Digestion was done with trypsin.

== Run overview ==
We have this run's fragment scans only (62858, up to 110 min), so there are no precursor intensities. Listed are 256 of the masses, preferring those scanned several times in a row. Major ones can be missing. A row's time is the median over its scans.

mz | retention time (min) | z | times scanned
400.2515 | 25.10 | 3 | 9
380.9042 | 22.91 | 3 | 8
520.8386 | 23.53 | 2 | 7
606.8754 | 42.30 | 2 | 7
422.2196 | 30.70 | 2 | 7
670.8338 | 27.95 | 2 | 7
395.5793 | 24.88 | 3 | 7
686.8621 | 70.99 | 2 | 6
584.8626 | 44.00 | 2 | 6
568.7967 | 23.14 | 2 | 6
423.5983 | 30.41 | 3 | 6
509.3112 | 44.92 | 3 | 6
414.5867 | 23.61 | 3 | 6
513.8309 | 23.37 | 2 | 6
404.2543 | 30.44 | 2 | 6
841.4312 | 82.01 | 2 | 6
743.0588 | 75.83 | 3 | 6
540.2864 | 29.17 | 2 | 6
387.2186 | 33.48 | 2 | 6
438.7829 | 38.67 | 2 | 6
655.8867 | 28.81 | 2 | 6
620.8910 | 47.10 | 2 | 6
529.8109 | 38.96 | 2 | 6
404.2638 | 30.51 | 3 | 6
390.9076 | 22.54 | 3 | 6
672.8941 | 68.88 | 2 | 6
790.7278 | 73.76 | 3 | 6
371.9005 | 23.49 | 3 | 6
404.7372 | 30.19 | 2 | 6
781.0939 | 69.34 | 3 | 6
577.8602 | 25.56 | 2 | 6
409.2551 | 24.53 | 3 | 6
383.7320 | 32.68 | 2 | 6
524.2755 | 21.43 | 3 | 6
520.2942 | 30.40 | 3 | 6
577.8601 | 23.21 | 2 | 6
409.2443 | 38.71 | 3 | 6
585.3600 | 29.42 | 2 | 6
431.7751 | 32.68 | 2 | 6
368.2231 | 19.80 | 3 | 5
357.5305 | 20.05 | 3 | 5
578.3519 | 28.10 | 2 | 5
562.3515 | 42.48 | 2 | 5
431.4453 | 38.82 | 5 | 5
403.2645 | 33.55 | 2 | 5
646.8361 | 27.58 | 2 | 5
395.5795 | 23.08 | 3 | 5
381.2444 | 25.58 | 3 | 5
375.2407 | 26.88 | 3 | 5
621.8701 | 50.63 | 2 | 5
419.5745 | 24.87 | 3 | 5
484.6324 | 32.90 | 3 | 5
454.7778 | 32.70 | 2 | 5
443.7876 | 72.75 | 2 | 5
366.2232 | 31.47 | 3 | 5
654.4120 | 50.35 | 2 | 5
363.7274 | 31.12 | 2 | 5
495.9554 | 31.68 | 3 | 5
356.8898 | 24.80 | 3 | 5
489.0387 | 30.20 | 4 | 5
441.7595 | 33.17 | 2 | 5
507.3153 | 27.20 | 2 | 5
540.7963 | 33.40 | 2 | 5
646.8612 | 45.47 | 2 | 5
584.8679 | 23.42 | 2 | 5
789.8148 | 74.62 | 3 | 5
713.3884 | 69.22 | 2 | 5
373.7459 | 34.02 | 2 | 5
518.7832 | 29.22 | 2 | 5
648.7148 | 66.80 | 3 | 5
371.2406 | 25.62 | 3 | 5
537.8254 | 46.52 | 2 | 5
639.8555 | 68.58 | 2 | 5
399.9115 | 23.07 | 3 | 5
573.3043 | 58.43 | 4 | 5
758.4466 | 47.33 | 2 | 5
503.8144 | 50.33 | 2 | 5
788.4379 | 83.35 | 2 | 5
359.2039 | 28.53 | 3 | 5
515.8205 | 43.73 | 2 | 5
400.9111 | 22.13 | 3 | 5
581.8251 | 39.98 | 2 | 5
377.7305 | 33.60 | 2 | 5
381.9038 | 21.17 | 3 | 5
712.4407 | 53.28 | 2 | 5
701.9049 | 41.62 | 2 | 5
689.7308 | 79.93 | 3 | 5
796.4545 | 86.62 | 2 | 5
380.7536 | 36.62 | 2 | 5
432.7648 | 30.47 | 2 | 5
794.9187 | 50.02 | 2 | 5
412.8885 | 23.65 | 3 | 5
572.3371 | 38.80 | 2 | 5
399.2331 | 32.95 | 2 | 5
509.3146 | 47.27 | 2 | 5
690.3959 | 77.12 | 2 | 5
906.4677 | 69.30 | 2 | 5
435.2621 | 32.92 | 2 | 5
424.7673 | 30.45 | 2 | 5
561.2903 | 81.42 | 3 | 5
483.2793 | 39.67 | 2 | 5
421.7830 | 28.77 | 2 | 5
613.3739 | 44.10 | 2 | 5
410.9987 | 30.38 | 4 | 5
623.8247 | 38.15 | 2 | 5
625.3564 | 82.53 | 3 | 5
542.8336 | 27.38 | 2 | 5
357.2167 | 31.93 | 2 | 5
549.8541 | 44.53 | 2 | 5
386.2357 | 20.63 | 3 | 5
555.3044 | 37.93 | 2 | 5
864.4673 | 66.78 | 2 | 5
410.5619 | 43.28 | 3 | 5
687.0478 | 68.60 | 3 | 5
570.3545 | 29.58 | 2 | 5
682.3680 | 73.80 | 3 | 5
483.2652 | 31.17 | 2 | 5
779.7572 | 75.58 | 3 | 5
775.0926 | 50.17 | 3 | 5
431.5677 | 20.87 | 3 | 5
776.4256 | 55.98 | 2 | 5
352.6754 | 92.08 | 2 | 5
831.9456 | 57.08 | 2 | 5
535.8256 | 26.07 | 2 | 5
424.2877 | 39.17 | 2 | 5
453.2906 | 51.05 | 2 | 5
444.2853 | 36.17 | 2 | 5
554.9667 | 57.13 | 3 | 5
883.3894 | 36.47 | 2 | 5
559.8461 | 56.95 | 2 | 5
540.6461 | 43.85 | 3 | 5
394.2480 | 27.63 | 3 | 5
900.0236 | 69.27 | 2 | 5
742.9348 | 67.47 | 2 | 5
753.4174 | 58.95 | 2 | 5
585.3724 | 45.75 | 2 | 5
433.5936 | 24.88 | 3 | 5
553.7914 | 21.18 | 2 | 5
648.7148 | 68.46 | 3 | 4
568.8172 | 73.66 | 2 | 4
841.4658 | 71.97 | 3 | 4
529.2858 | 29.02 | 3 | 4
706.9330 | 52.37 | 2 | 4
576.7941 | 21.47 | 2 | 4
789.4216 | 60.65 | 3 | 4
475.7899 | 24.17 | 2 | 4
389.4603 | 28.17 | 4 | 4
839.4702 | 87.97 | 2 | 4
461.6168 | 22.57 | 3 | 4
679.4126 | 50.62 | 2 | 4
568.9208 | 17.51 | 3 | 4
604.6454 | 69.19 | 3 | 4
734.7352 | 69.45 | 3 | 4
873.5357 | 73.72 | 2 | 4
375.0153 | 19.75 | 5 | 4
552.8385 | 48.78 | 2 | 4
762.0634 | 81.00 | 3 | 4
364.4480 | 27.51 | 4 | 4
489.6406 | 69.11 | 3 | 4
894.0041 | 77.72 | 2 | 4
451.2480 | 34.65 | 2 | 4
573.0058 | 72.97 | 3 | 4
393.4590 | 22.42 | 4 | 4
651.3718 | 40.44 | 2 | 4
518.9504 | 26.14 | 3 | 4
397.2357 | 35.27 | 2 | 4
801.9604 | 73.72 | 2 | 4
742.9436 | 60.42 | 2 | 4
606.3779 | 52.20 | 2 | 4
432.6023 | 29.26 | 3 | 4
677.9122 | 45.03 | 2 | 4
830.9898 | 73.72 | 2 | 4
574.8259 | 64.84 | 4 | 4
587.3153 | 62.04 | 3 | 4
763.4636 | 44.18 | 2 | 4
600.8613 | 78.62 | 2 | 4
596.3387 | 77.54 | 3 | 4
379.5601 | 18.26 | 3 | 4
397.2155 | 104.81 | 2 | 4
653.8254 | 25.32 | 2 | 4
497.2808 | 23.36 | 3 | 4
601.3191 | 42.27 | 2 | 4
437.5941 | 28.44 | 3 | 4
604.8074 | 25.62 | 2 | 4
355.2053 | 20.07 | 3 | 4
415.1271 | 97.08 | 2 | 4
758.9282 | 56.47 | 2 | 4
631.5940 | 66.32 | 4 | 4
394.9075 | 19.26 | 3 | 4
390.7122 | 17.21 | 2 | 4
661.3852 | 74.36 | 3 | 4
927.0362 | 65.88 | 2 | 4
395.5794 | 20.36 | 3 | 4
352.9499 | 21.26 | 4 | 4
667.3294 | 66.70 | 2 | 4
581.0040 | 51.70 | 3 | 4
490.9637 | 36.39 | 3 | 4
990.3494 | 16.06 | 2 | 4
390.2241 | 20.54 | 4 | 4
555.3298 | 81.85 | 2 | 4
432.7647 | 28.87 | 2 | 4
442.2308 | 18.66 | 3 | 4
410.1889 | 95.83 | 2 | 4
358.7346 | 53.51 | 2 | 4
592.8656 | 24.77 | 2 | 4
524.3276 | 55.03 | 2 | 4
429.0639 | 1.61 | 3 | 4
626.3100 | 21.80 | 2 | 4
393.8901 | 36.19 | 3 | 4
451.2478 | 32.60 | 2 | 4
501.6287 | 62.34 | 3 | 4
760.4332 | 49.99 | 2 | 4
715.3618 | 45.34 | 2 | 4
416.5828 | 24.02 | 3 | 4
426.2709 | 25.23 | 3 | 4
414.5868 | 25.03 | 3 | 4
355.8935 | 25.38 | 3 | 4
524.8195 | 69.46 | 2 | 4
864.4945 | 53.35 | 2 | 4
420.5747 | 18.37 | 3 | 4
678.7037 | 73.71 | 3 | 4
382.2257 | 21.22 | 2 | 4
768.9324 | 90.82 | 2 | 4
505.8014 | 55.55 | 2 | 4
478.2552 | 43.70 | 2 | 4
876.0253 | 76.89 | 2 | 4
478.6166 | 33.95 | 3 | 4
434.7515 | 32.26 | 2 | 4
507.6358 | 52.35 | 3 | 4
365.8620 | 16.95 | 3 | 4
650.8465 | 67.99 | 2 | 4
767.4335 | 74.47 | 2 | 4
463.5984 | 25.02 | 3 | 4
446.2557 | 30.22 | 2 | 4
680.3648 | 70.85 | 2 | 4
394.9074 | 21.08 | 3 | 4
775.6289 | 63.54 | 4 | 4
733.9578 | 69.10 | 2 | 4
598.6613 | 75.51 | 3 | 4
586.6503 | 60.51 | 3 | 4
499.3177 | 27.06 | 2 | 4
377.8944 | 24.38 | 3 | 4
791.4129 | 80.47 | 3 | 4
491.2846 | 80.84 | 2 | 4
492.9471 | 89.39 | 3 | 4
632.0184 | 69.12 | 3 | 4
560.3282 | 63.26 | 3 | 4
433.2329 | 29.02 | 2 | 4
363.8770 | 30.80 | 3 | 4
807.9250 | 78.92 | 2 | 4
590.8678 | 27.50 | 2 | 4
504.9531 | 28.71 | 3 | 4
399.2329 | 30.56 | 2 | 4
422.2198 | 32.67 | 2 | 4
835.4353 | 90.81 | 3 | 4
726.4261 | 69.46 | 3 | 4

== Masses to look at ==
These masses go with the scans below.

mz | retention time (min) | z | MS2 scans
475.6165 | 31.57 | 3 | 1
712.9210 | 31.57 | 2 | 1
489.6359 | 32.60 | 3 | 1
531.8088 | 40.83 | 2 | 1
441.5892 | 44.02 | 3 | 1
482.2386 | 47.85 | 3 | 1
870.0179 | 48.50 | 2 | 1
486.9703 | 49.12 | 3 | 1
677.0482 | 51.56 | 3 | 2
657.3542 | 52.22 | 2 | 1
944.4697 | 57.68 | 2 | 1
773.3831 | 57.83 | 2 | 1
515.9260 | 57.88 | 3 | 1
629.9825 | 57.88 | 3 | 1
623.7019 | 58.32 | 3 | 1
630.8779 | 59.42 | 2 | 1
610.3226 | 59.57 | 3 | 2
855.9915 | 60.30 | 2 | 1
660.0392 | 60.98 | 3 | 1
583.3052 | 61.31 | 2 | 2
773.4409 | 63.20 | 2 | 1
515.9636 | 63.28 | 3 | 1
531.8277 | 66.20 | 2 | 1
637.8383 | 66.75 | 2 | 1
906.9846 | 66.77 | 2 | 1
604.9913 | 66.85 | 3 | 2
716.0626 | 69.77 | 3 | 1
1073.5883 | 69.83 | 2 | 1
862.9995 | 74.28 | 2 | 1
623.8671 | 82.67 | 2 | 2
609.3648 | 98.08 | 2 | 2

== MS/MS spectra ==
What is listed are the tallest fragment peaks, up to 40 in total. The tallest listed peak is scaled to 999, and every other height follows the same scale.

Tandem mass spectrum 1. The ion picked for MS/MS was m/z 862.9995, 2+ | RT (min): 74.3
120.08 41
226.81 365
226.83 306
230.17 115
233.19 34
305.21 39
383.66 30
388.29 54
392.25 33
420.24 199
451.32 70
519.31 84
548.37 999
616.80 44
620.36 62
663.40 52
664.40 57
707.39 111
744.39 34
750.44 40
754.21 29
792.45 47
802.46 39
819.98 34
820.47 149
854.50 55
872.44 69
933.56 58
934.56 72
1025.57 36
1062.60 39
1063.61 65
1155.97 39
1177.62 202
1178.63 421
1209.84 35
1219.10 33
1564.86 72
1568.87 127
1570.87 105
Fragment assignments: 451.32 [y1]; 548.37 [y2]; 663.40 [y3]; 792.45 [y4]; 420.24 [b1]; 519.31 [b2]; 620.36 [b3]; 707.39 [b4]; 820.47 [b5]; 933.56 [b6]; 1062.60 [b7]; 1177.62 [b8]; 802.46 [b5-H2O]; 305.21 [intact tag]
Suggested sequence: (+304.21)-DVTSLLEDPK(+304.21), almost certain

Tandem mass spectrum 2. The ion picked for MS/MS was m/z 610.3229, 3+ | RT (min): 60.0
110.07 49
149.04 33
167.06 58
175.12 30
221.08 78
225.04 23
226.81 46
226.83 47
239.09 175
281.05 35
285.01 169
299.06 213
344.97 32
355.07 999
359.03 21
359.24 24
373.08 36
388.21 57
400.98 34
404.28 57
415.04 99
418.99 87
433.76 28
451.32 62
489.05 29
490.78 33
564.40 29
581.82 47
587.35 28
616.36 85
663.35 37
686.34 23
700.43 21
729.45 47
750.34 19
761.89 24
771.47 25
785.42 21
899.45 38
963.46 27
Fragment assignments: 175.12 [y1]; 750.34 [y6]; 963.46 [y8]; 404.28 [b1]; 616.36 [b3]; 729.45 [b4]; 433.76 [b5(2+)]; 490.78 [b6(2+)]; 686.34 [y6-CH4SO]; 785.42 [y7-CH4SO]; 761.89 [b11-NH3(2+)]; 110.07 [H immonium]
Suggested sequence: (+304.21)-VPDIHNVALM(+15.99)EDR, highly likely

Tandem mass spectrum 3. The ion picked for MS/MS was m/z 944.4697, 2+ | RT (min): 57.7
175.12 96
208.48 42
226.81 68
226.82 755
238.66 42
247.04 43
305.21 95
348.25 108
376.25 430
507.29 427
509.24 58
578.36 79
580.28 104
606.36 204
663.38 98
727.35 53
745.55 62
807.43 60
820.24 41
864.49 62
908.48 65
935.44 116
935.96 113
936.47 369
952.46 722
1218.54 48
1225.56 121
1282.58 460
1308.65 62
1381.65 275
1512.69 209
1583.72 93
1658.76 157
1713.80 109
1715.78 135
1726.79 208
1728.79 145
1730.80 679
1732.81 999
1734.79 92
Fragment assignments: 175.12 [y1]; 509.24 [y4]; 580.28 [y5]; 727.35 [y6]; 952.46 [y8]; 1225.56 [y11]; 1282.58 [y12]; 1381.65 [y13]; 1512.69 [y14]; 376.25 [b1]; 507.29 [b2]; 606.36 [b3]; 663.38 [b4]; 807.43 [b6]; 936.47 [b7]; 1308.65 [b10]; 935.44 [y8-NH3]; 348.25 [a1]; 578.36 [a3]; 908.48 [a7]; 935.96 [precursor-NH3(2+)]; 305.21 [intact tag]
Suggested sequence: (+304.21)-AMVGGSEPQFAGYNR, almost certain

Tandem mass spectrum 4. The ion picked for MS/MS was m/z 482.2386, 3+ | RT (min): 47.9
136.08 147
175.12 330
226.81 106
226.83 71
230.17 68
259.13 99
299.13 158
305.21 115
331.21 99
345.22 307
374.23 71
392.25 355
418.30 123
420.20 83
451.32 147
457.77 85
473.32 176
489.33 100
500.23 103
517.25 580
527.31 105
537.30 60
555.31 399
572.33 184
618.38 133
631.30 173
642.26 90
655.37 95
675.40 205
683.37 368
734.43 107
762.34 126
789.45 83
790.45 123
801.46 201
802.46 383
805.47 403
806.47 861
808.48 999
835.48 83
Fragment assignments: 175.12 [y1]; 420.20 [y3]; 517.25 [y4]; 259.13 [y4(2+)]; 631.30 [y5]; 762.34 [y6]; 392.25 [b1]; 555.31 [b2]; 683.37 [b3]; 500.23 [y4-NH3]; 537.30 [b2-H2O]; 527.31 [a2]; 655.37 [a3]; 136.08 [Y immonium]; 305.21 [intact tag]
Suggested sequence: (+304.21)-SYQMNPMNR, almost certain

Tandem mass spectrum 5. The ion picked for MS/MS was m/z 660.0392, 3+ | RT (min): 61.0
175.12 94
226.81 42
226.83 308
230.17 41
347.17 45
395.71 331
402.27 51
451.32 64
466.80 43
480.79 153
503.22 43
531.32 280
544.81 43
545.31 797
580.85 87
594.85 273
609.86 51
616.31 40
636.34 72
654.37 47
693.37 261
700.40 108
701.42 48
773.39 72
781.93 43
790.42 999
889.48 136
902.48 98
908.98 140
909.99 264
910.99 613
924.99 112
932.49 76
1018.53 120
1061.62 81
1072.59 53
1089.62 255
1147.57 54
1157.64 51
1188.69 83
Fragment assignments: 175.12 [y1]; 636.34 [y5]; 693.37 [y6]; 790.42 [y7]; 395.71 [y7(2+)]; 889.48 [y8]; 1018.53 [y9]; 1147.57 [y10]; 480.79 [b6(2+)]; 1089.62 [b7]; 545.31 [b7(2+)]; 1188.69 [b8]; 594.85 [b8(2+)]; 700.40 [b11(2+)]; 781.93 [b12(2+)]; 773.39 [y7-NH3]; 701.42 [b4-NH3]; 1072.59 [b7-NH3]; 1061.62 [a7]; 654.37 [precursor-NH3(3+)]; 503.22 [internal PGGYQ]; 616.31 [internal PGGYQL]
Suggested sequence: (+304.21)-RGVTLEEVPGGYQLR, almost certain

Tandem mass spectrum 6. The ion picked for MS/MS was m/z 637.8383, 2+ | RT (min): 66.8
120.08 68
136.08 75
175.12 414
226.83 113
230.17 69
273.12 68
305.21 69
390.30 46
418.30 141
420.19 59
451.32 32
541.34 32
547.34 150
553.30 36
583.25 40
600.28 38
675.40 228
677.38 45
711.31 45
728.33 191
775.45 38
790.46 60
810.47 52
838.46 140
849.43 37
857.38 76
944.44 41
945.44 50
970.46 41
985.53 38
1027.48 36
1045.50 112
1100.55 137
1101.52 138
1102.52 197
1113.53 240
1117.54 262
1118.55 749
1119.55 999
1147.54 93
Fragment assignments: 175.12 [y1]; 600.28 [y4]; 728.33 [y5]; 857.38 [y6]; 418.30 [b1]; 547.34 [b2]; 675.40 [b3]; 838.46 [b4]; 985.53 [b5]; 1100.55 [b6]; 273.12 [y2-NH3]; 420.19 [y3-NH3]; 583.25 [y4-NH3]; 711.31 [y5-NH3]; 390.30 [a1]; 810.47 [a4]; 120.08 [F immonium]; 136.08 [Y immonium]; 305.21 [intact tag]
Suggested sequence: (+304.21)-LEQYFDR, almost certain

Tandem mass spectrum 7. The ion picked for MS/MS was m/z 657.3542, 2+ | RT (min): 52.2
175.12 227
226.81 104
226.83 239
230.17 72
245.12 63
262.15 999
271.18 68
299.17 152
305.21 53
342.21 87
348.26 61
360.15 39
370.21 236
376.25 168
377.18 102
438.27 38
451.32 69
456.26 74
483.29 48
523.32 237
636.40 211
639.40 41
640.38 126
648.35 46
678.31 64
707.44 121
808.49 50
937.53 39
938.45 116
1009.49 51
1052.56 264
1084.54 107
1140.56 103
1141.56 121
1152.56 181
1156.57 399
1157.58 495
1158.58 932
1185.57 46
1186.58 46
Fragment assignments: 175.12 [y1]; 262.15 [y2]; 377.18 [y3]; 678.31 [y6]; 938.45 [y8]; 376.25 [b1]; 523.32 [b2]; 636.40 [b3]; 707.44 [b4]; 808.49 [b5]; 937.53 [b6]; 1052.56 [b7]; 245.12 [y2-NH3]; 360.15 [y3-NH3]; 348.26 [a1]; 648.35 [precursor-H2O(2+)]; 305.21 [intact tag]
Suggested sequence: (+304.21)-AFIATEDSR, almost certain

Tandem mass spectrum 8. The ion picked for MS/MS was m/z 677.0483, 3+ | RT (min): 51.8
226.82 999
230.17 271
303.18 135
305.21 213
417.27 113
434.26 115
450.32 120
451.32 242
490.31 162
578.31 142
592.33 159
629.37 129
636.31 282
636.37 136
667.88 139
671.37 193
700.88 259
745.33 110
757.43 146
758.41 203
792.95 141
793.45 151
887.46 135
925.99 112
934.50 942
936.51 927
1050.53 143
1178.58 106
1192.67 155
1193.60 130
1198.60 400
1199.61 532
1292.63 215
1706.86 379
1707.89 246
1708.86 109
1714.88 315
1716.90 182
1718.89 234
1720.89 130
Fragment assignments: 629.37 [y6]; 758.41 [y7]; 887.46 [y8]; 1050.53 [y9]; 1178.58 [y10]; 1292.63 [y11]; 490.31 [b3(2+)]; 636.37 [b5(2+)]; 700.88 [b6(2+)]; 757.43 [b7(2+)]; 792.95 [b8(2+)]; 671.37 [precursor-NH3(3+)]; 305.21 [intact tag]; 793.45 [b8(2+) M+1]
Suggested sequence: (+304.21)-K(+304.21)NQYEEIAQAAR, almost certain

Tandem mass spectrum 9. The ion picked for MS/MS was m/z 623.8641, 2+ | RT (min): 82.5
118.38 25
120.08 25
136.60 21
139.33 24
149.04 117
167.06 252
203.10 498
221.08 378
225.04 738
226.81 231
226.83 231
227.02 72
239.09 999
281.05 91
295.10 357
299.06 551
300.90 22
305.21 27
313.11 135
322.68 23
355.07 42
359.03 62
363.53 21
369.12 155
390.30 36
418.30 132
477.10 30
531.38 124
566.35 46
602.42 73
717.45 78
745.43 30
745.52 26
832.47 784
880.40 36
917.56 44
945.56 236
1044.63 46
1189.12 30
Fragment assignments: 203.10 [y2]; 418.30 [b1]; 531.38 [b2]; 602.42 [b3]; 717.45 [b4]; 832.47 [b5]; 945.56 [b6]; 1044.63 [b7]; 390.30 [a1]; 917.56 [a6]; 305.21 [intact tag]
Suggested sequence: (+304.21)-LLADDIVPS, almost certain

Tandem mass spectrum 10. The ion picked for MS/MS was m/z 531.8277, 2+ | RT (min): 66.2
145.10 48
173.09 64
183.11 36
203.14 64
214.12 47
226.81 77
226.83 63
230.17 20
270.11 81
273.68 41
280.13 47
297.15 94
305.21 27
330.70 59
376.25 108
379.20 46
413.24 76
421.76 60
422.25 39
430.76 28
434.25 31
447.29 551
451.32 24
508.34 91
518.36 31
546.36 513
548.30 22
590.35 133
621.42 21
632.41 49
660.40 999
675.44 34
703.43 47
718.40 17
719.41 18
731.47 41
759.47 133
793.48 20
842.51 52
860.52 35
Fragment assignments: 203.14 [y2]; 376.25 [b1]; 447.29 [b2]; 546.36 [b3]; 660.40 [b4]; 759.47 [b5]; 860.52 [b6]; 842.51 [b6-H2O]; 518.36 [a3]; 632.41 [a4]; 731.47 [a5]; 145.10 [internal TA-CO]; 173.09 [internal TA]; 214.12 [internal VN]; 305.21 [intact tag]
Suggested sequence: (+304.21)-AAVNVTAI, almost certain

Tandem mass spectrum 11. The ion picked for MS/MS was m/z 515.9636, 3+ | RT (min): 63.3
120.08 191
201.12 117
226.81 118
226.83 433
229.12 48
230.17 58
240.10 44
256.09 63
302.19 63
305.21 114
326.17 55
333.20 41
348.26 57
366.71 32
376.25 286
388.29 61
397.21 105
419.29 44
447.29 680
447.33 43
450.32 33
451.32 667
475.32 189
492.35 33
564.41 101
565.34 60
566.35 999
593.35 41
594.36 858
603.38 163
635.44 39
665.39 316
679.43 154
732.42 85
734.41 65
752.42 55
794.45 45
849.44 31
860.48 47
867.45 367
Fragment assignments: 451.32 [y1]; 566.35 [y2]; 679.43 [y3]; 794.45 [y4]; 376.25 [b1]; 447.29 [b2]; 594.36 [b3]; 665.39 [b4]; 752.42 [b5]; 867.45 [b6]; 734.41 [b5-H2O]; 849.44 [b6-H2O]; 348.26 [a1]; 419.29 [a2]; 201.12 [internal DL-CO]; 229.12 [internal DL]; 120.08 [F immonium]; 305.21 [intact tag]
Suggested sequence: (+304.21)-AAFASDLDK(+304.21), almost certain

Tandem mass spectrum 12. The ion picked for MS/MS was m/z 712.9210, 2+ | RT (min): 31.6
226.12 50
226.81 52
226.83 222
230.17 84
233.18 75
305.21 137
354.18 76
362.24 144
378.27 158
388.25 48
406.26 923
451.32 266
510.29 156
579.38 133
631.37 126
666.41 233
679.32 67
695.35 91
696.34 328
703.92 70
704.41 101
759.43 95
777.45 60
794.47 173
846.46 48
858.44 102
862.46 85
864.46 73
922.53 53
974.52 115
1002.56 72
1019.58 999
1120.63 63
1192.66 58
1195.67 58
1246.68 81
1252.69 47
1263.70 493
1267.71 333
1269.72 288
Fragment assignments: 451.32 [y1]; 579.38 [y2]; 666.41 [y3]; 794.47 [y4]; 922.53 [y5]; 1019.58 [y6]; 510.29 [y6(2+)]; 406.26 [b1]; 631.37 [b3]; 759.43 [b4]; 846.46 [b5]; 974.52 [b6]; 777.45 [y4-NH3]; 1002.56 [y6-NH3]; 378.27 [a1]; 703.92 [precursor-H2O(2+)]; 704.41 [precursor-NH3(2+)]; 226.12 [internal PQ]; 354.18 [internal PQQ]; 305.21 [intact tag]
Suggested sequence: (+304.21)-TPQQSQK(+304.21), almost certain

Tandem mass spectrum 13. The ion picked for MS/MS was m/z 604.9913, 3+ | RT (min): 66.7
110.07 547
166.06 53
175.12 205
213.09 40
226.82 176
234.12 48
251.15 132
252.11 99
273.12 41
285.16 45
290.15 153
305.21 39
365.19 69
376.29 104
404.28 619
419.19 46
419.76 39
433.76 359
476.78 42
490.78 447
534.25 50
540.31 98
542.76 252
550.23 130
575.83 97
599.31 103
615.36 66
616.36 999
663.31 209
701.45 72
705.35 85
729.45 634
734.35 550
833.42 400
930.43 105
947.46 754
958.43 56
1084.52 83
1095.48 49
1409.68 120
Against scan 2, this peptide measures about 15.99 Da lighter. Recurring here: scan 2's b1, b3, b4, b5(2+), b6(2+) and y1. Moved by the same mass: scan 2's y6 to 734.35, y8 to 947.46.
Fragment assignments: 175.12 [y1]; 290.15 [y2]; 419.19 [y3]; 550.23 [y4]; 663.31 [y5]; 734.35 [y6]; 833.42 [y7]; 947.46 [y8]; 1084.52 [y9]; 542.76 [y9(2+)]; 599.31 [y10(2+)]; 1409.68 [y12]; 705.35 [y12(2+)]; 404.28 [b1]; 616.36 [b3]; 729.45 [b4]; 433.76 [b5(2+)]; 490.78 [b6(2+)]; 540.31 [b7(2+)]; 575.83 [b8(2+)]; 273.12 [y2-NH3]; 930.43 [y8-NH3]; 534.25 [y9-NH3(2+)]; 376.29 [a1]; 701.45 [a4]; 213.09 [internal PD]; 251.15 [internal IH]; 252.11 [internal HN]; 285.16 [internal NVA]; 365.19 [internal IHN]; 110.07 [H immonium]; 305.21 [intact tag]
Suggested sequence: (+304.21)-VPDIHNVALMEDR, almost certain

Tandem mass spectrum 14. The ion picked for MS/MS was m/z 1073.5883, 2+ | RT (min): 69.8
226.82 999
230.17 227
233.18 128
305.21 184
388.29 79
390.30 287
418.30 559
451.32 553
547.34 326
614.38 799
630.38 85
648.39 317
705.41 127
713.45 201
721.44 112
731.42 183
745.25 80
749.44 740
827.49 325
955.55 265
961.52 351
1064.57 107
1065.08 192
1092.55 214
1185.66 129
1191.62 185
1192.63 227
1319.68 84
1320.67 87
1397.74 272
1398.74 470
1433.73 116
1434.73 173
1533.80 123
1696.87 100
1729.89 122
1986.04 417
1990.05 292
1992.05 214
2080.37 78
Fragment assignments: 451.32 [y1]; 614.38 [y2]; 713.45 [y3]; 827.49 [y4]; 955.55 [y5]; 1185.66 [y7]; 1397.74 [y9]; 418.30 [b1]; 547.34 [b2]; 648.39 [b3]; 749.44 [b4]; 961.52 [b6]; 1092.55 [b7]; 1191.62 [b8]; 1319.68 [b9]; 1433.73 [b10]; 630.38 [b3-H2O]; 731.42 [b4-H2O]; 390.30 [a1]; 721.44 [a4]; 1064.57 [precursor-H2O(2+)]; 1065.08 [precursor-NH3(2+)]; 305.21 [intact tag]; 1192.63 [b8 M+1]; 1434.73 [b10 M+1]
Suggested sequence: (+304.21)-IETTPDMVQNVYK(+304.21), almost certain

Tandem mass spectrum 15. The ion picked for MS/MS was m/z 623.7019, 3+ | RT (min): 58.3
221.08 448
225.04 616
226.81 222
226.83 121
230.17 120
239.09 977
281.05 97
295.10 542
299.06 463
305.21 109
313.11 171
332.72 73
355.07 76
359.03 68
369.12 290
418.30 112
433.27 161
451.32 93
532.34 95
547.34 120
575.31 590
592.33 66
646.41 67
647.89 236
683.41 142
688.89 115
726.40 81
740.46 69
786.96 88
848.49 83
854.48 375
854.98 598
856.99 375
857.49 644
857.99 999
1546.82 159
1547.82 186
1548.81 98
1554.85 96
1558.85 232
Fragment assignments: 575.31 [y5]; 726.40 [y10(2+)]; 418.30 [b1]; 547.34 [b2]; 646.41 [b3]; 647.89 [b6(2+)]; 683.41 [b7(2+)]; 305.21 [intact tag]
Suggested sequence: (+304.21)-IEVTK(+304.21)DAISER, highly likely

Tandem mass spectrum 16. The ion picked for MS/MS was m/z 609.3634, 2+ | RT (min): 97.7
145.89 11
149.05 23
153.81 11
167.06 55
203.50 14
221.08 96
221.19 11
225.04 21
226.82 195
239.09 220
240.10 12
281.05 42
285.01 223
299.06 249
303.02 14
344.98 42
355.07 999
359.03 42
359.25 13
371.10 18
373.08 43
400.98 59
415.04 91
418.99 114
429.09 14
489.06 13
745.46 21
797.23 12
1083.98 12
Fragment assignments: nothing assigned
Suggested sequence: no reliable match

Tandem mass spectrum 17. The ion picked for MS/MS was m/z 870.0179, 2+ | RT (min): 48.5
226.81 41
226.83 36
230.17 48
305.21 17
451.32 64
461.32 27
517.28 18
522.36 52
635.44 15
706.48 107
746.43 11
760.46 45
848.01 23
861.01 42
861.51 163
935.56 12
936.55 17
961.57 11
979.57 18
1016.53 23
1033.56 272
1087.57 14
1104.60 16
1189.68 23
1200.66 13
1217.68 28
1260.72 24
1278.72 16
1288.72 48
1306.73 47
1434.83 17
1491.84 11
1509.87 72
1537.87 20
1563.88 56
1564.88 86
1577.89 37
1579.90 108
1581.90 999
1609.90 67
Fragment assignments: 451.32 [y1]; 522.36 [y2]; 635.44 [y3]; 706.48 [y4]; 979.57 [y7]; 1278.72 [y10]; 461.32 [b1]; 760.46 [b4]; 861.51 [b5]; 1033.56 [b7]; 517.28 [b7(2+)]; 1104.60 [b8]; 1217.68 [b9]; 1288.72 [b10]; 1260.72 [y10-H2O]; 1016.53 [b7-NH3]; 1087.57 [b8-NH3]; 1200.66 [b9-NH3]; 1189.68 [a9]; 861.01 [precursor-H2O(2+)]; 305.21 [intact tag]
Suggested sequence: (+304.21)-RLGETGDAIAK(+304.21), almost certain

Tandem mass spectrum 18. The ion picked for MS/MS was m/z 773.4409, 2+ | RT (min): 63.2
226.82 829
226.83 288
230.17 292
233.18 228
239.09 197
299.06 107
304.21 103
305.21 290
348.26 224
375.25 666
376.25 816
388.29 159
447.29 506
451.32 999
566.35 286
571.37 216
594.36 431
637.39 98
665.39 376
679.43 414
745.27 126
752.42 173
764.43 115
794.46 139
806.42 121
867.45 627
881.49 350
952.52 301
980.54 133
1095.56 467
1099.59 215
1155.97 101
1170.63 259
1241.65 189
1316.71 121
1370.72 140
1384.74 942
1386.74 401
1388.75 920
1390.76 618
The same neutral mass as scan 11, in a different charge state and at about the same time. The peaks in common include scan 11's b3, b4, b5, b6, y1, y2, y3 and y4.
Fragment assignments: 451.32 [y1]; 566.35 [y2]; 679.43 [y3]; 794.46 [y4]; 881.49 [y5]; 952.52 [y6]; 1099.59 [y7]; 1170.63 [y8]; 376.25 [b1]; 447.29 [b2]; 594.36 [b3]; 665.39 [b4]; 752.42 [b5]; 867.45 [b6]; 980.54 [b7]; 1095.56 [b8]; 348.26 [a1]; 637.39 [a4]; 764.43 [precursor-H2O(2+)]; 305.21 [intact tag]
Suggested sequence: (+304.21)-AAFASDLDK(+304.21), almost certain

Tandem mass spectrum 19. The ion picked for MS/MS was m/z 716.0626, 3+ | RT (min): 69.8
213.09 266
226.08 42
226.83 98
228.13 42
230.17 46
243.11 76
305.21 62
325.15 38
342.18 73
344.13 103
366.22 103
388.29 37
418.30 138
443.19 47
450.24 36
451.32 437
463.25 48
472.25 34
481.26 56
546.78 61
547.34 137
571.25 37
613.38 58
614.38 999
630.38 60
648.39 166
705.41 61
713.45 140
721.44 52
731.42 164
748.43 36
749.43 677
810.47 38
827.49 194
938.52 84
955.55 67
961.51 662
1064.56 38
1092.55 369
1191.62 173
The same neutral mass as scan 14, in a different charge state and at about the same time. The peaks in common include scan 14's b6, b7, b8, y1, y2, y3, y4 and y5.
Fragment assignments: 451.32 [y1]; 614.38 [y2]; 713.45 [y3]; 827.49 [y4]; 955.55 [y5]; 418.30 [b1]; 547.34 [b2]; 648.39 [b3]; 749.43 [b4]; 961.51 [b6]; 1092.55 [b7]; 1191.62 [b8]; 810.47 [y4-NH3]; 938.52 [y5-NH3]; 630.38 [b3-H2O]; 731.42 [b4-H2O]; 721.44 [a4]; 1064.56 [a7]; 213.09 [internal PD]; 228.13 [internal VQ]; 243.11 [internal QN]; 342.18 [internal VQN]; 344.13 [internal PDM]; 443.19 [internal PDMV]; 571.25 [internal PDMVQ]; 305.21 [intact tag]
Suggested sequence: (+304.21)-IETTPDMVQNVYK(+304.21), almost certain

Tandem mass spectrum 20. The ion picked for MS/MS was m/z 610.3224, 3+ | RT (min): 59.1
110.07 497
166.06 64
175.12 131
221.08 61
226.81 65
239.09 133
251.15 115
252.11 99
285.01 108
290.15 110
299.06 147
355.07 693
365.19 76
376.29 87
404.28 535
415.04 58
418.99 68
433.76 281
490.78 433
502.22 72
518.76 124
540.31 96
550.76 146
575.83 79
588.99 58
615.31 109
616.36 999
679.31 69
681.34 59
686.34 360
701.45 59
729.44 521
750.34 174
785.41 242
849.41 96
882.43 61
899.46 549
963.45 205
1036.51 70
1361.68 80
Same precursor as scan 2. Recurring here: that scan's b1, b3, b4, b5(2+), b6(2+), y1, y6 and y8.
Fragment assignments: 175.12 [y1]; 290.15 [y2]; 679.31 [y5]; 750.34 [y6]; 849.41 [y7]; 963.45 [y8]; 550.76 [y9(2+)]; 404.28 [b1]; 616.36 [b3]; 729.44 [b4]; 433.76 [b5(2+)]; 490.78 [b6(2+)]; 540.31 [b7(2+)]; 575.83 [b8(2+)]; 502.22 [y4-CH4SO]; 615.31 [y5-CH4SO]; 686.34 [y6-CH4SO]; 785.41 [y7-CH4SO]; 899.46 [y8-CH4SO]; 1036.51 [y9-CH4SO]; 518.76 [y9-CH4SO(2+)]; 1361.68 [y12-CH4SO]; 376.29 [a1]; 701.45 [a4]; 588.99 [precursor-CH4SO(3+)]; 251.15 [internal IH]; 252.11 [internal HN]; 365.19 [internal IHN]; 110.07 [H immonium]
Suggested sequence: (+304.21)-VPDIHNVALM(+15.99)EDR, almost certain

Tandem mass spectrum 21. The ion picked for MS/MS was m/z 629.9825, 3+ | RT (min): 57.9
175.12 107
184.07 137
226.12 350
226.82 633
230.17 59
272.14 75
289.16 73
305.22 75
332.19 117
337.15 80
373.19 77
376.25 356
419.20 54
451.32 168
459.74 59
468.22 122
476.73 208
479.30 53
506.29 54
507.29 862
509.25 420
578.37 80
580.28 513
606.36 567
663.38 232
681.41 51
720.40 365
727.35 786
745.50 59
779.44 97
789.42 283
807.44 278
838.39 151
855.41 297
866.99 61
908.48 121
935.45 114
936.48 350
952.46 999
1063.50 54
Same neutral mass as scan 3, in a different charge state and at about the same time. The peaks in common include scan 3's b4, b6, b7, y1, y4, y5, y6 and y8.
Fragment assignments: 175.12 [y1]; 289.16 [y2]; 509.25 [y4]; 580.28 [y5]; 727.35 [y6]; 855.41 [y7]; 952.46 [y8]; 476.73 [y8(2+)]; 376.25 [b1]; 507.29 [b2]; 606.36 [b3]; 663.38 [b4]; 720.40 [b5]; 807.44 [b6]; 936.48 [b7]; 272.14 [y2-NH3]; 838.39 [y7-NH3]; 468.22 [y8-NH3(2+)]; 1063.50 [y9-H2O]; 789.42 [b6-H2O]; 479.30 [a2]; 578.37 [a3]; 779.44 [a6]; 908.48 [a7]; 226.12 [internal PQ]; 373.19 [internal PQF]; 305.22 [intact tag]
Suggested sequence: (+304.21)-AMVGGSEPQFAGYNR, almost certain

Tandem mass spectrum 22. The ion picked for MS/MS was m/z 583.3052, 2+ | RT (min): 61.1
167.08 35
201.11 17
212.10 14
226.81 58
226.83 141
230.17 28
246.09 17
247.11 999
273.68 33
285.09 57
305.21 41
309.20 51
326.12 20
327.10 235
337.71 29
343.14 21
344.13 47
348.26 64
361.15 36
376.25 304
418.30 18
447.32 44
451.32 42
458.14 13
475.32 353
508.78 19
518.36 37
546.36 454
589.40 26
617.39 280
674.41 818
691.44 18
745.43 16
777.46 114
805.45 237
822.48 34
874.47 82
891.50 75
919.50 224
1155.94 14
Fragment assignments: 247.11 [y2]; 361.15 [y3]; 376.25 [b1]; 475.32 [b2]; 546.36 [b3]; 617.39 [b4]; 674.41 [b5]; 805.45 [b6]; 919.50 [b7]; 343.14 [y3-H2O]; 344.13 [y3-NH3]; 348.26 [a1]; 447.32 [a2]; 518.36 [a3]; 589.40 [a4]; 777.46 [a6]; 891.50 [a7]; 212.10 [internal NP]; 246.09 [internal MN]; 305.21 [intact tag]
Suggested sequence: (+304.21)-AVAAGMNPM, almost certain

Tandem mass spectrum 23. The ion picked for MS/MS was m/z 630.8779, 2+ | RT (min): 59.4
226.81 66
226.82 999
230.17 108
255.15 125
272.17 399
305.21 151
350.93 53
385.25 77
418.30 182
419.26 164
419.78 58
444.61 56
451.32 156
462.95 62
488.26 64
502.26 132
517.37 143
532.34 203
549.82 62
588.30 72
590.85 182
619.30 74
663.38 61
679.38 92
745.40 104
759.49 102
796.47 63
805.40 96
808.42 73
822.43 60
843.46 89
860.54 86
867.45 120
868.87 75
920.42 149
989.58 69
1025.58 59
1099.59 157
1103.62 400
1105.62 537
Fragment assignments: 272.17 [y2]; 502.26 [y4]; 843.46 [y7]; 418.30 [b1]; 517.37 [b2]; 759.49 [b4]; 860.54 [b5]; 989.58 [b6]; 255.15 [y2-NH3]; 305.21 [intact tag]
Suggested sequence: (+304.21)-IVLETEPR, almost certain
Likely also present: (+304.21)-NLM(+15.99)EYDSVMNAQR (3+, m/z 630.97): 488.26 [y4]; 532.34 [b2]; 679.38 [b3]; 805.40 [y7]; 808.42 [b4]; 920.42 [y8]

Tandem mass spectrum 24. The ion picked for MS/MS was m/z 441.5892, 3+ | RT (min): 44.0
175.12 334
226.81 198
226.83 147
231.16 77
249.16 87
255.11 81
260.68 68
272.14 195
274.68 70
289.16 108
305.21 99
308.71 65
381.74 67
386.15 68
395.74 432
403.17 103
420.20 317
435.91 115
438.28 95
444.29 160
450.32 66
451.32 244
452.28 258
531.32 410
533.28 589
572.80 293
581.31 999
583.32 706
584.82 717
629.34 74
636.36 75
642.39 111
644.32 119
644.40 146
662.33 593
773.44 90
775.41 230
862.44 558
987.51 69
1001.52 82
Fragment assignments: 175.12 [y1]; 289.16 [y2]; 420.20 [y3]; 533.28 [y4]; 662.33 [y5]; 775.41 [y6]; 862.44 [y7]; 231.16 [b1(2+)]; 274.68 [b2(2+)]; 395.74 [b4(2+)]; 452.28 [b5(2+)]; 272.14 [y2-NH3]; 403.17 [y3-NH3]; 644.32 [y5-H2O]; 531.32 [b2-NH3]; 644.40 [b3-NH3]; 773.44 [b4-NH3]; 435.91 [precursor-NH3(3+)]; 305.21 [intact tag]
Suggested sequence: (+304.21)-RSIEIMNR, almost certain

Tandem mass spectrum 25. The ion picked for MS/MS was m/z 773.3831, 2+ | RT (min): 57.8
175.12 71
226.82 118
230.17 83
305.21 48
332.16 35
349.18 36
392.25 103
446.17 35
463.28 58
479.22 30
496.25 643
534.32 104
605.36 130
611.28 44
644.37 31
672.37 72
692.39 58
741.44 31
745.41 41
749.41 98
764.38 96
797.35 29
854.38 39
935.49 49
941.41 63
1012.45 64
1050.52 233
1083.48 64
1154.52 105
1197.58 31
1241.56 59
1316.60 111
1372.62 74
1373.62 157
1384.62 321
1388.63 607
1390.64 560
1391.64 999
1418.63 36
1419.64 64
Fragment assignments: 175.12 [y1]; 349.18 [y3]; 496.25 [y4]; 611.28 [y5]; 797.35 [y6]; 854.38 [y7]; 941.41 [y8]; 1012.45 [y9]; 1083.48 [y10]; 1154.52 [y11]; 392.25 [b1]; 463.28 [b2]; 534.32 [b3]; 605.36 [b4]; 692.39 [b5]; 749.41 [b6]; 935.49 [b7]; 1050.52 [b8]; 1197.58 [b9]; 332.16 [y3-NH3]; 479.22 [y4-NH3]; 764.38 [precursor-H2O(2+)]; 446.17 [internal SGWD]; 305.21 [intact tag]
Suggested sequence: (+304.21)-SAAASGWDFSSR, almost certain

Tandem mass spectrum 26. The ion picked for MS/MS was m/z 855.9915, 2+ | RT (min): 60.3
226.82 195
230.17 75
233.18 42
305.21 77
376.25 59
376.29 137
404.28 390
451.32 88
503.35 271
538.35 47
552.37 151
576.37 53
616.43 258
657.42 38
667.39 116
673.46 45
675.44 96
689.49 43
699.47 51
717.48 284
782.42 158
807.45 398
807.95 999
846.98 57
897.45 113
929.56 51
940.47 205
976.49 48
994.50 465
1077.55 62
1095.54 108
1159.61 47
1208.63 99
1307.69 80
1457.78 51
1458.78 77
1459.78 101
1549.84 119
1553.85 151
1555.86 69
Fragment assignments: 451.32 [y1]; 552.37 [y2]; 667.39 [y3]; 782.42 [y4]; 897.45 [y5]; 994.50 [y6]; 1095.54 [y7]; 1208.63 [y8]; 1307.69 [y9]; 404.28 [b1]; 503.35 [b2]; 616.43 [b3]; 717.48 [b4]; 929.56 [b6]; 1159.61 [b8]; 976.49 [y6-H2O]; 699.47 [b4-H2O]; 376.29 [a1]; 689.49 [a4]; 846.98 [precursor-H2O(2+)]; 305.21 [intact tag]
Suggested sequence: (+304.21)-VVLTPN(+0.98)DDTK(+304.21), almost certain

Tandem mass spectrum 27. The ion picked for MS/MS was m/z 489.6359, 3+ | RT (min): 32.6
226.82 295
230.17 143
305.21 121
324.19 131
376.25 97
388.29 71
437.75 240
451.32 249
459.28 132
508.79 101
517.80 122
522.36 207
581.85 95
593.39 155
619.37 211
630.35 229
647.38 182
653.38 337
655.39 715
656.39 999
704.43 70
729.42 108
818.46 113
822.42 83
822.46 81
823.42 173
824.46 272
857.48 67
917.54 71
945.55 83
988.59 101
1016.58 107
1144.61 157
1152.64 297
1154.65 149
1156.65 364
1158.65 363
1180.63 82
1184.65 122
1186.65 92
Fragment assignments: 451.32 [y1]; 522.36 [y2]; 593.39 [y3]; 647.38 [b3]; 324.19 [b3(2+)]; 437.75 [b5(2+)]; 945.55 [b6]; 1016.58 [b7]; 508.79 [b7(2+)]; 704.43 [y4-NH3]; 988.59 [y7-H2O]; 630.35 [b3-NH3]; 729.42 [b4-NH3]; 857.48 [b5-NH3]; 917.54 [a6]; 305.21 [intact tag]
Suggested sequence: (+304.21)-RGEVQAAK(+304.21), almost certain

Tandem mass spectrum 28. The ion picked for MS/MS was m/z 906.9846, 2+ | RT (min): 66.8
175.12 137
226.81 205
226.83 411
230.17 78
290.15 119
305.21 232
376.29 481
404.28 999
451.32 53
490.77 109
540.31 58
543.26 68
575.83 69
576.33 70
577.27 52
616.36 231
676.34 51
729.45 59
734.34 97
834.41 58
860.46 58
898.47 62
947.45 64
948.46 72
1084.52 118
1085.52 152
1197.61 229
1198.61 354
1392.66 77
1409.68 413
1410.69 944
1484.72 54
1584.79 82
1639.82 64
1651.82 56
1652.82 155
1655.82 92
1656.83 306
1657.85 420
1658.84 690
Same neutral mass as scan 13, in a different charge state and at about the same time. Shared peaks include scan 13's b7(2+), b8(2+), y1, y2, y6, y8, y9 and y12.
Fragment assignments: 175.12 [y1]; 290.15 [y2]; 734.34 [y6]; 947.45 [y8]; 1084.52 [y9]; 1197.61 [y10]; 1409.68 [y12]; 404.28 [b1]; 616.36 [b3]; 729.45 [b4]; 490.77 [b6(2+)]; 540.31 [b7(2+)]; 575.83 [b8(2+)]; 1392.66 [y12-NH3]; 376.29 [a1]; 898.47 [precursor-NH3(2+)]; 577.27 [internal PDIHN]; 676.34 [internal PDIHNV]; 305.21 [intact tag]; 576.33 [b8(2+) M+1]; 948.46 [y8 M+1]; 1085.52 [y9 M+1]
Suggested sequence: (+304.21)-VPDIHNVALMEDR, almost certain

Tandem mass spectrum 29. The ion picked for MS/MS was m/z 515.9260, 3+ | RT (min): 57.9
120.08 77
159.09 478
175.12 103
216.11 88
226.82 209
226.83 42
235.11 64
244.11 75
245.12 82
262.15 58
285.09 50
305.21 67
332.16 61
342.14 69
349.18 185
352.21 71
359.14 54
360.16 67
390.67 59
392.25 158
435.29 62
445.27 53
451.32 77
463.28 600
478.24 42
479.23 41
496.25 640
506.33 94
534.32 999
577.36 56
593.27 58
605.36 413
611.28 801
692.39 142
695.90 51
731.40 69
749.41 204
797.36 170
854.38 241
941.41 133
Same neutral mass as scan 25, in a different charge state and at about the same time. The peaks in common include that scan's b6, y1, y3, y4, y5, y6, y7 and y8.
Fragment assignments: 175.12 [y1]; 262.15 [y2]; 349.18 [y3]; 496.25 [y4]; 611.28 [y5]; 797.36 [y6]; 854.38 [y7]; 941.41 [y8]; 392.25 [b1]; 463.28 [b2]; 534.32 [b3]; 605.36 [b4]; 692.39 [b5]; 749.41 [b6]; 245.12 [y2-NH3]; 332.16 [y3-NH3]; 478.24 [y4-H2O]; 479.23 [y4-NH3]; 593.27 [y5-H2O]; 390.67 [y6-NH3(2+)]; 445.27 [b2-H2O]; 731.40 [b6-H2O]; 435.29 [a2]; 506.33 [a3]; 577.36 [a4]; 216.11 [internal GW-CO]; 235.11 [internal FS]; 244.11 [internal GW]; 359.14 [internal GWD]; 120.08 [F immonium]; 159.09 [W immonium]; 305.21 [intact tag]
Suggested sequence: (+304.21)-SAAASGWDFSSR, almost certain

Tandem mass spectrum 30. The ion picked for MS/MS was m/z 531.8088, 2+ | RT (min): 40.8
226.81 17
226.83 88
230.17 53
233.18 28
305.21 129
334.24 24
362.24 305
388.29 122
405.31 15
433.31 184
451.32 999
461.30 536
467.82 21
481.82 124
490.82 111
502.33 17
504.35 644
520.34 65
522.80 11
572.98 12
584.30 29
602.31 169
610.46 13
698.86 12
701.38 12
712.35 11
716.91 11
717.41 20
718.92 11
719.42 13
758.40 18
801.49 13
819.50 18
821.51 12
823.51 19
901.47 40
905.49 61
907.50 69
Fragment assignments: nothing assigned
Suggested sequence: not identified

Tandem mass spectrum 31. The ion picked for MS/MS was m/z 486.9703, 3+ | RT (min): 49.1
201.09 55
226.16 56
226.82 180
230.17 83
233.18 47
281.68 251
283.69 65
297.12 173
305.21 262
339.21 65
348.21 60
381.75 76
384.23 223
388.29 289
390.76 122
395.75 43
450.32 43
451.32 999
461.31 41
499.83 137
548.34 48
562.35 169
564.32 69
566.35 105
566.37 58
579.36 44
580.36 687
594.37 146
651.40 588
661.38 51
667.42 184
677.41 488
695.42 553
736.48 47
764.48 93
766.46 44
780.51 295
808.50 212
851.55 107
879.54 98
Fragment assignments: 451.32 [y1]; 226.16 [y1(2+)]; 580.36 [y2]; 651.40 [y3]; 764.48 [y4]; 384.23 [b3]; 594.37 [b5]; 695.42 [b6]; 348.21 [b6(2+)]; 808.50 [b7]; 879.54 [b8]; 562.35 [y2-H2O]; 281.68 [y2-H2O(2+)]; 677.41 [b6-H2O]; 339.21 [b6-H2O(2+)]; 395.75 [b7-H2O(2+)]; 566.37 [a5]; 667.42 [a6]; 780.51 [a7]; 851.55 [a8]; 201.09 [internal AE]; 305.21 [intact tag]
Suggested sequence: LNRPLTLAEK(+304.21), almost certain

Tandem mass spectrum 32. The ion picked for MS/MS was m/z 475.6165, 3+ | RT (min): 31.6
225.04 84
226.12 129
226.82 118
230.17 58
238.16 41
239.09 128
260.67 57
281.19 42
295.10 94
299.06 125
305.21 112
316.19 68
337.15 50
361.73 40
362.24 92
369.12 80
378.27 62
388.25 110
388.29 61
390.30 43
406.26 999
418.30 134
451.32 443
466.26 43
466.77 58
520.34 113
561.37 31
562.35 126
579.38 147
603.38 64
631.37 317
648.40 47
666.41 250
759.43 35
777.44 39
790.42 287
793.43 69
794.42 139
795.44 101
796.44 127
Same neutral mass as scan 12, at another charge and at about the same time. The peaks in common include that scan's b1, b3, b4, y1, y2 and y3.
Fragment assignments: 451.32 [y1]; 579.38 [y2]; 666.41 [y3]; 406.26 [b1]; 631.37 [b3]; 759.43 [b4]; 561.37 [y2-H2O]; 562.35 [y2-NH3]; 648.40 [y3-H2O]; 777.44 [y4-NH3]; 378.27 [a1]; 603.38 [a3]; 226.12 [internal PQ]; 305.21 [intact tag]
Suggested sequence: (+304.21)-TPQQSQK(+304.21), almost certain

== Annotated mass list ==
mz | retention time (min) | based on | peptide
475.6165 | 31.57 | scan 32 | (+304.21)-TPQQSQK(+304.21)
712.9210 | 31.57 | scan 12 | (+304.21)-TPQQSQK(+304.21)
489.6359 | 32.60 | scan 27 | (+304.21)-RGEVQAAK(+304.21)
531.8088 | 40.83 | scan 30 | not assigned
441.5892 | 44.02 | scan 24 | (+304.21)-RSIEIMNR
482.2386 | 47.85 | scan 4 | (+304.21)-SYQMNPMNR
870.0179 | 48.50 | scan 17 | (+304.21)-RLGETGDAIAK(+304.21)
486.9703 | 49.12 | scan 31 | LNRPLTLAEK(+304.21)
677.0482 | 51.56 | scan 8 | (+304.21)-K(+304.21)NQYEEIAQAAR
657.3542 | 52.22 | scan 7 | (+304.21)-AFIATEDSR
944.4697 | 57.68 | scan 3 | (+304.21)-AMVGGSEPQFAGYNR
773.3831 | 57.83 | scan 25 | (+304.21)-SAAASGWDFSSR
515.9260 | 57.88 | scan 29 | (+304.21)-SAAASGWDFSSR
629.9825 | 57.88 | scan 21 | (+304.21)-AMVGGSEPQFAGYNR
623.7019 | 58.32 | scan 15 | (+304.21)-IEVTK(+304.21)DAISER
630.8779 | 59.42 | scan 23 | (+304.21)-IVLETEPR
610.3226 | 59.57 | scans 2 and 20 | (+304.21)-VPDIHNVALM(+15.99)EDR
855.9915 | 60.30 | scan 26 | (+304.21)-VVLTPN(+0.98)DDTK(+304.21)
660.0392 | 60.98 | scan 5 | (+304.21)-RGVTLEEVPGGYQLR
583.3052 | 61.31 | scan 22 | (+304.21)-AVAAGMNPM
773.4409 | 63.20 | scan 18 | (+304.21)-AAFASDLDK(+304.21)
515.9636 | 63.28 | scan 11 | (+304.21)-AAFASDLDK(+304.21)
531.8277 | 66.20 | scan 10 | (+304.21)-AAVNVTAI
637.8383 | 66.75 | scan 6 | (+304.21)-LEQYFDR
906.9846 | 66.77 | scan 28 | (+304.21)-VPDIHNVALMEDR
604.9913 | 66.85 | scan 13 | (+304.21)-VPDIHNVALMEDR
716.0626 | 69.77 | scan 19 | (+304.21)-IETTPDMVQNVYK(+304.21)
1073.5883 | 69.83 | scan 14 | (+304.21)-IETTPDMVQNVYK(+304.21)
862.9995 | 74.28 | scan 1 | (+304.21)-DVTSLLEDPK(+304.21)
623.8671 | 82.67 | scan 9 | (+304.21)-LLADDIVPS
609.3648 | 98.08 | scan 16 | not assigned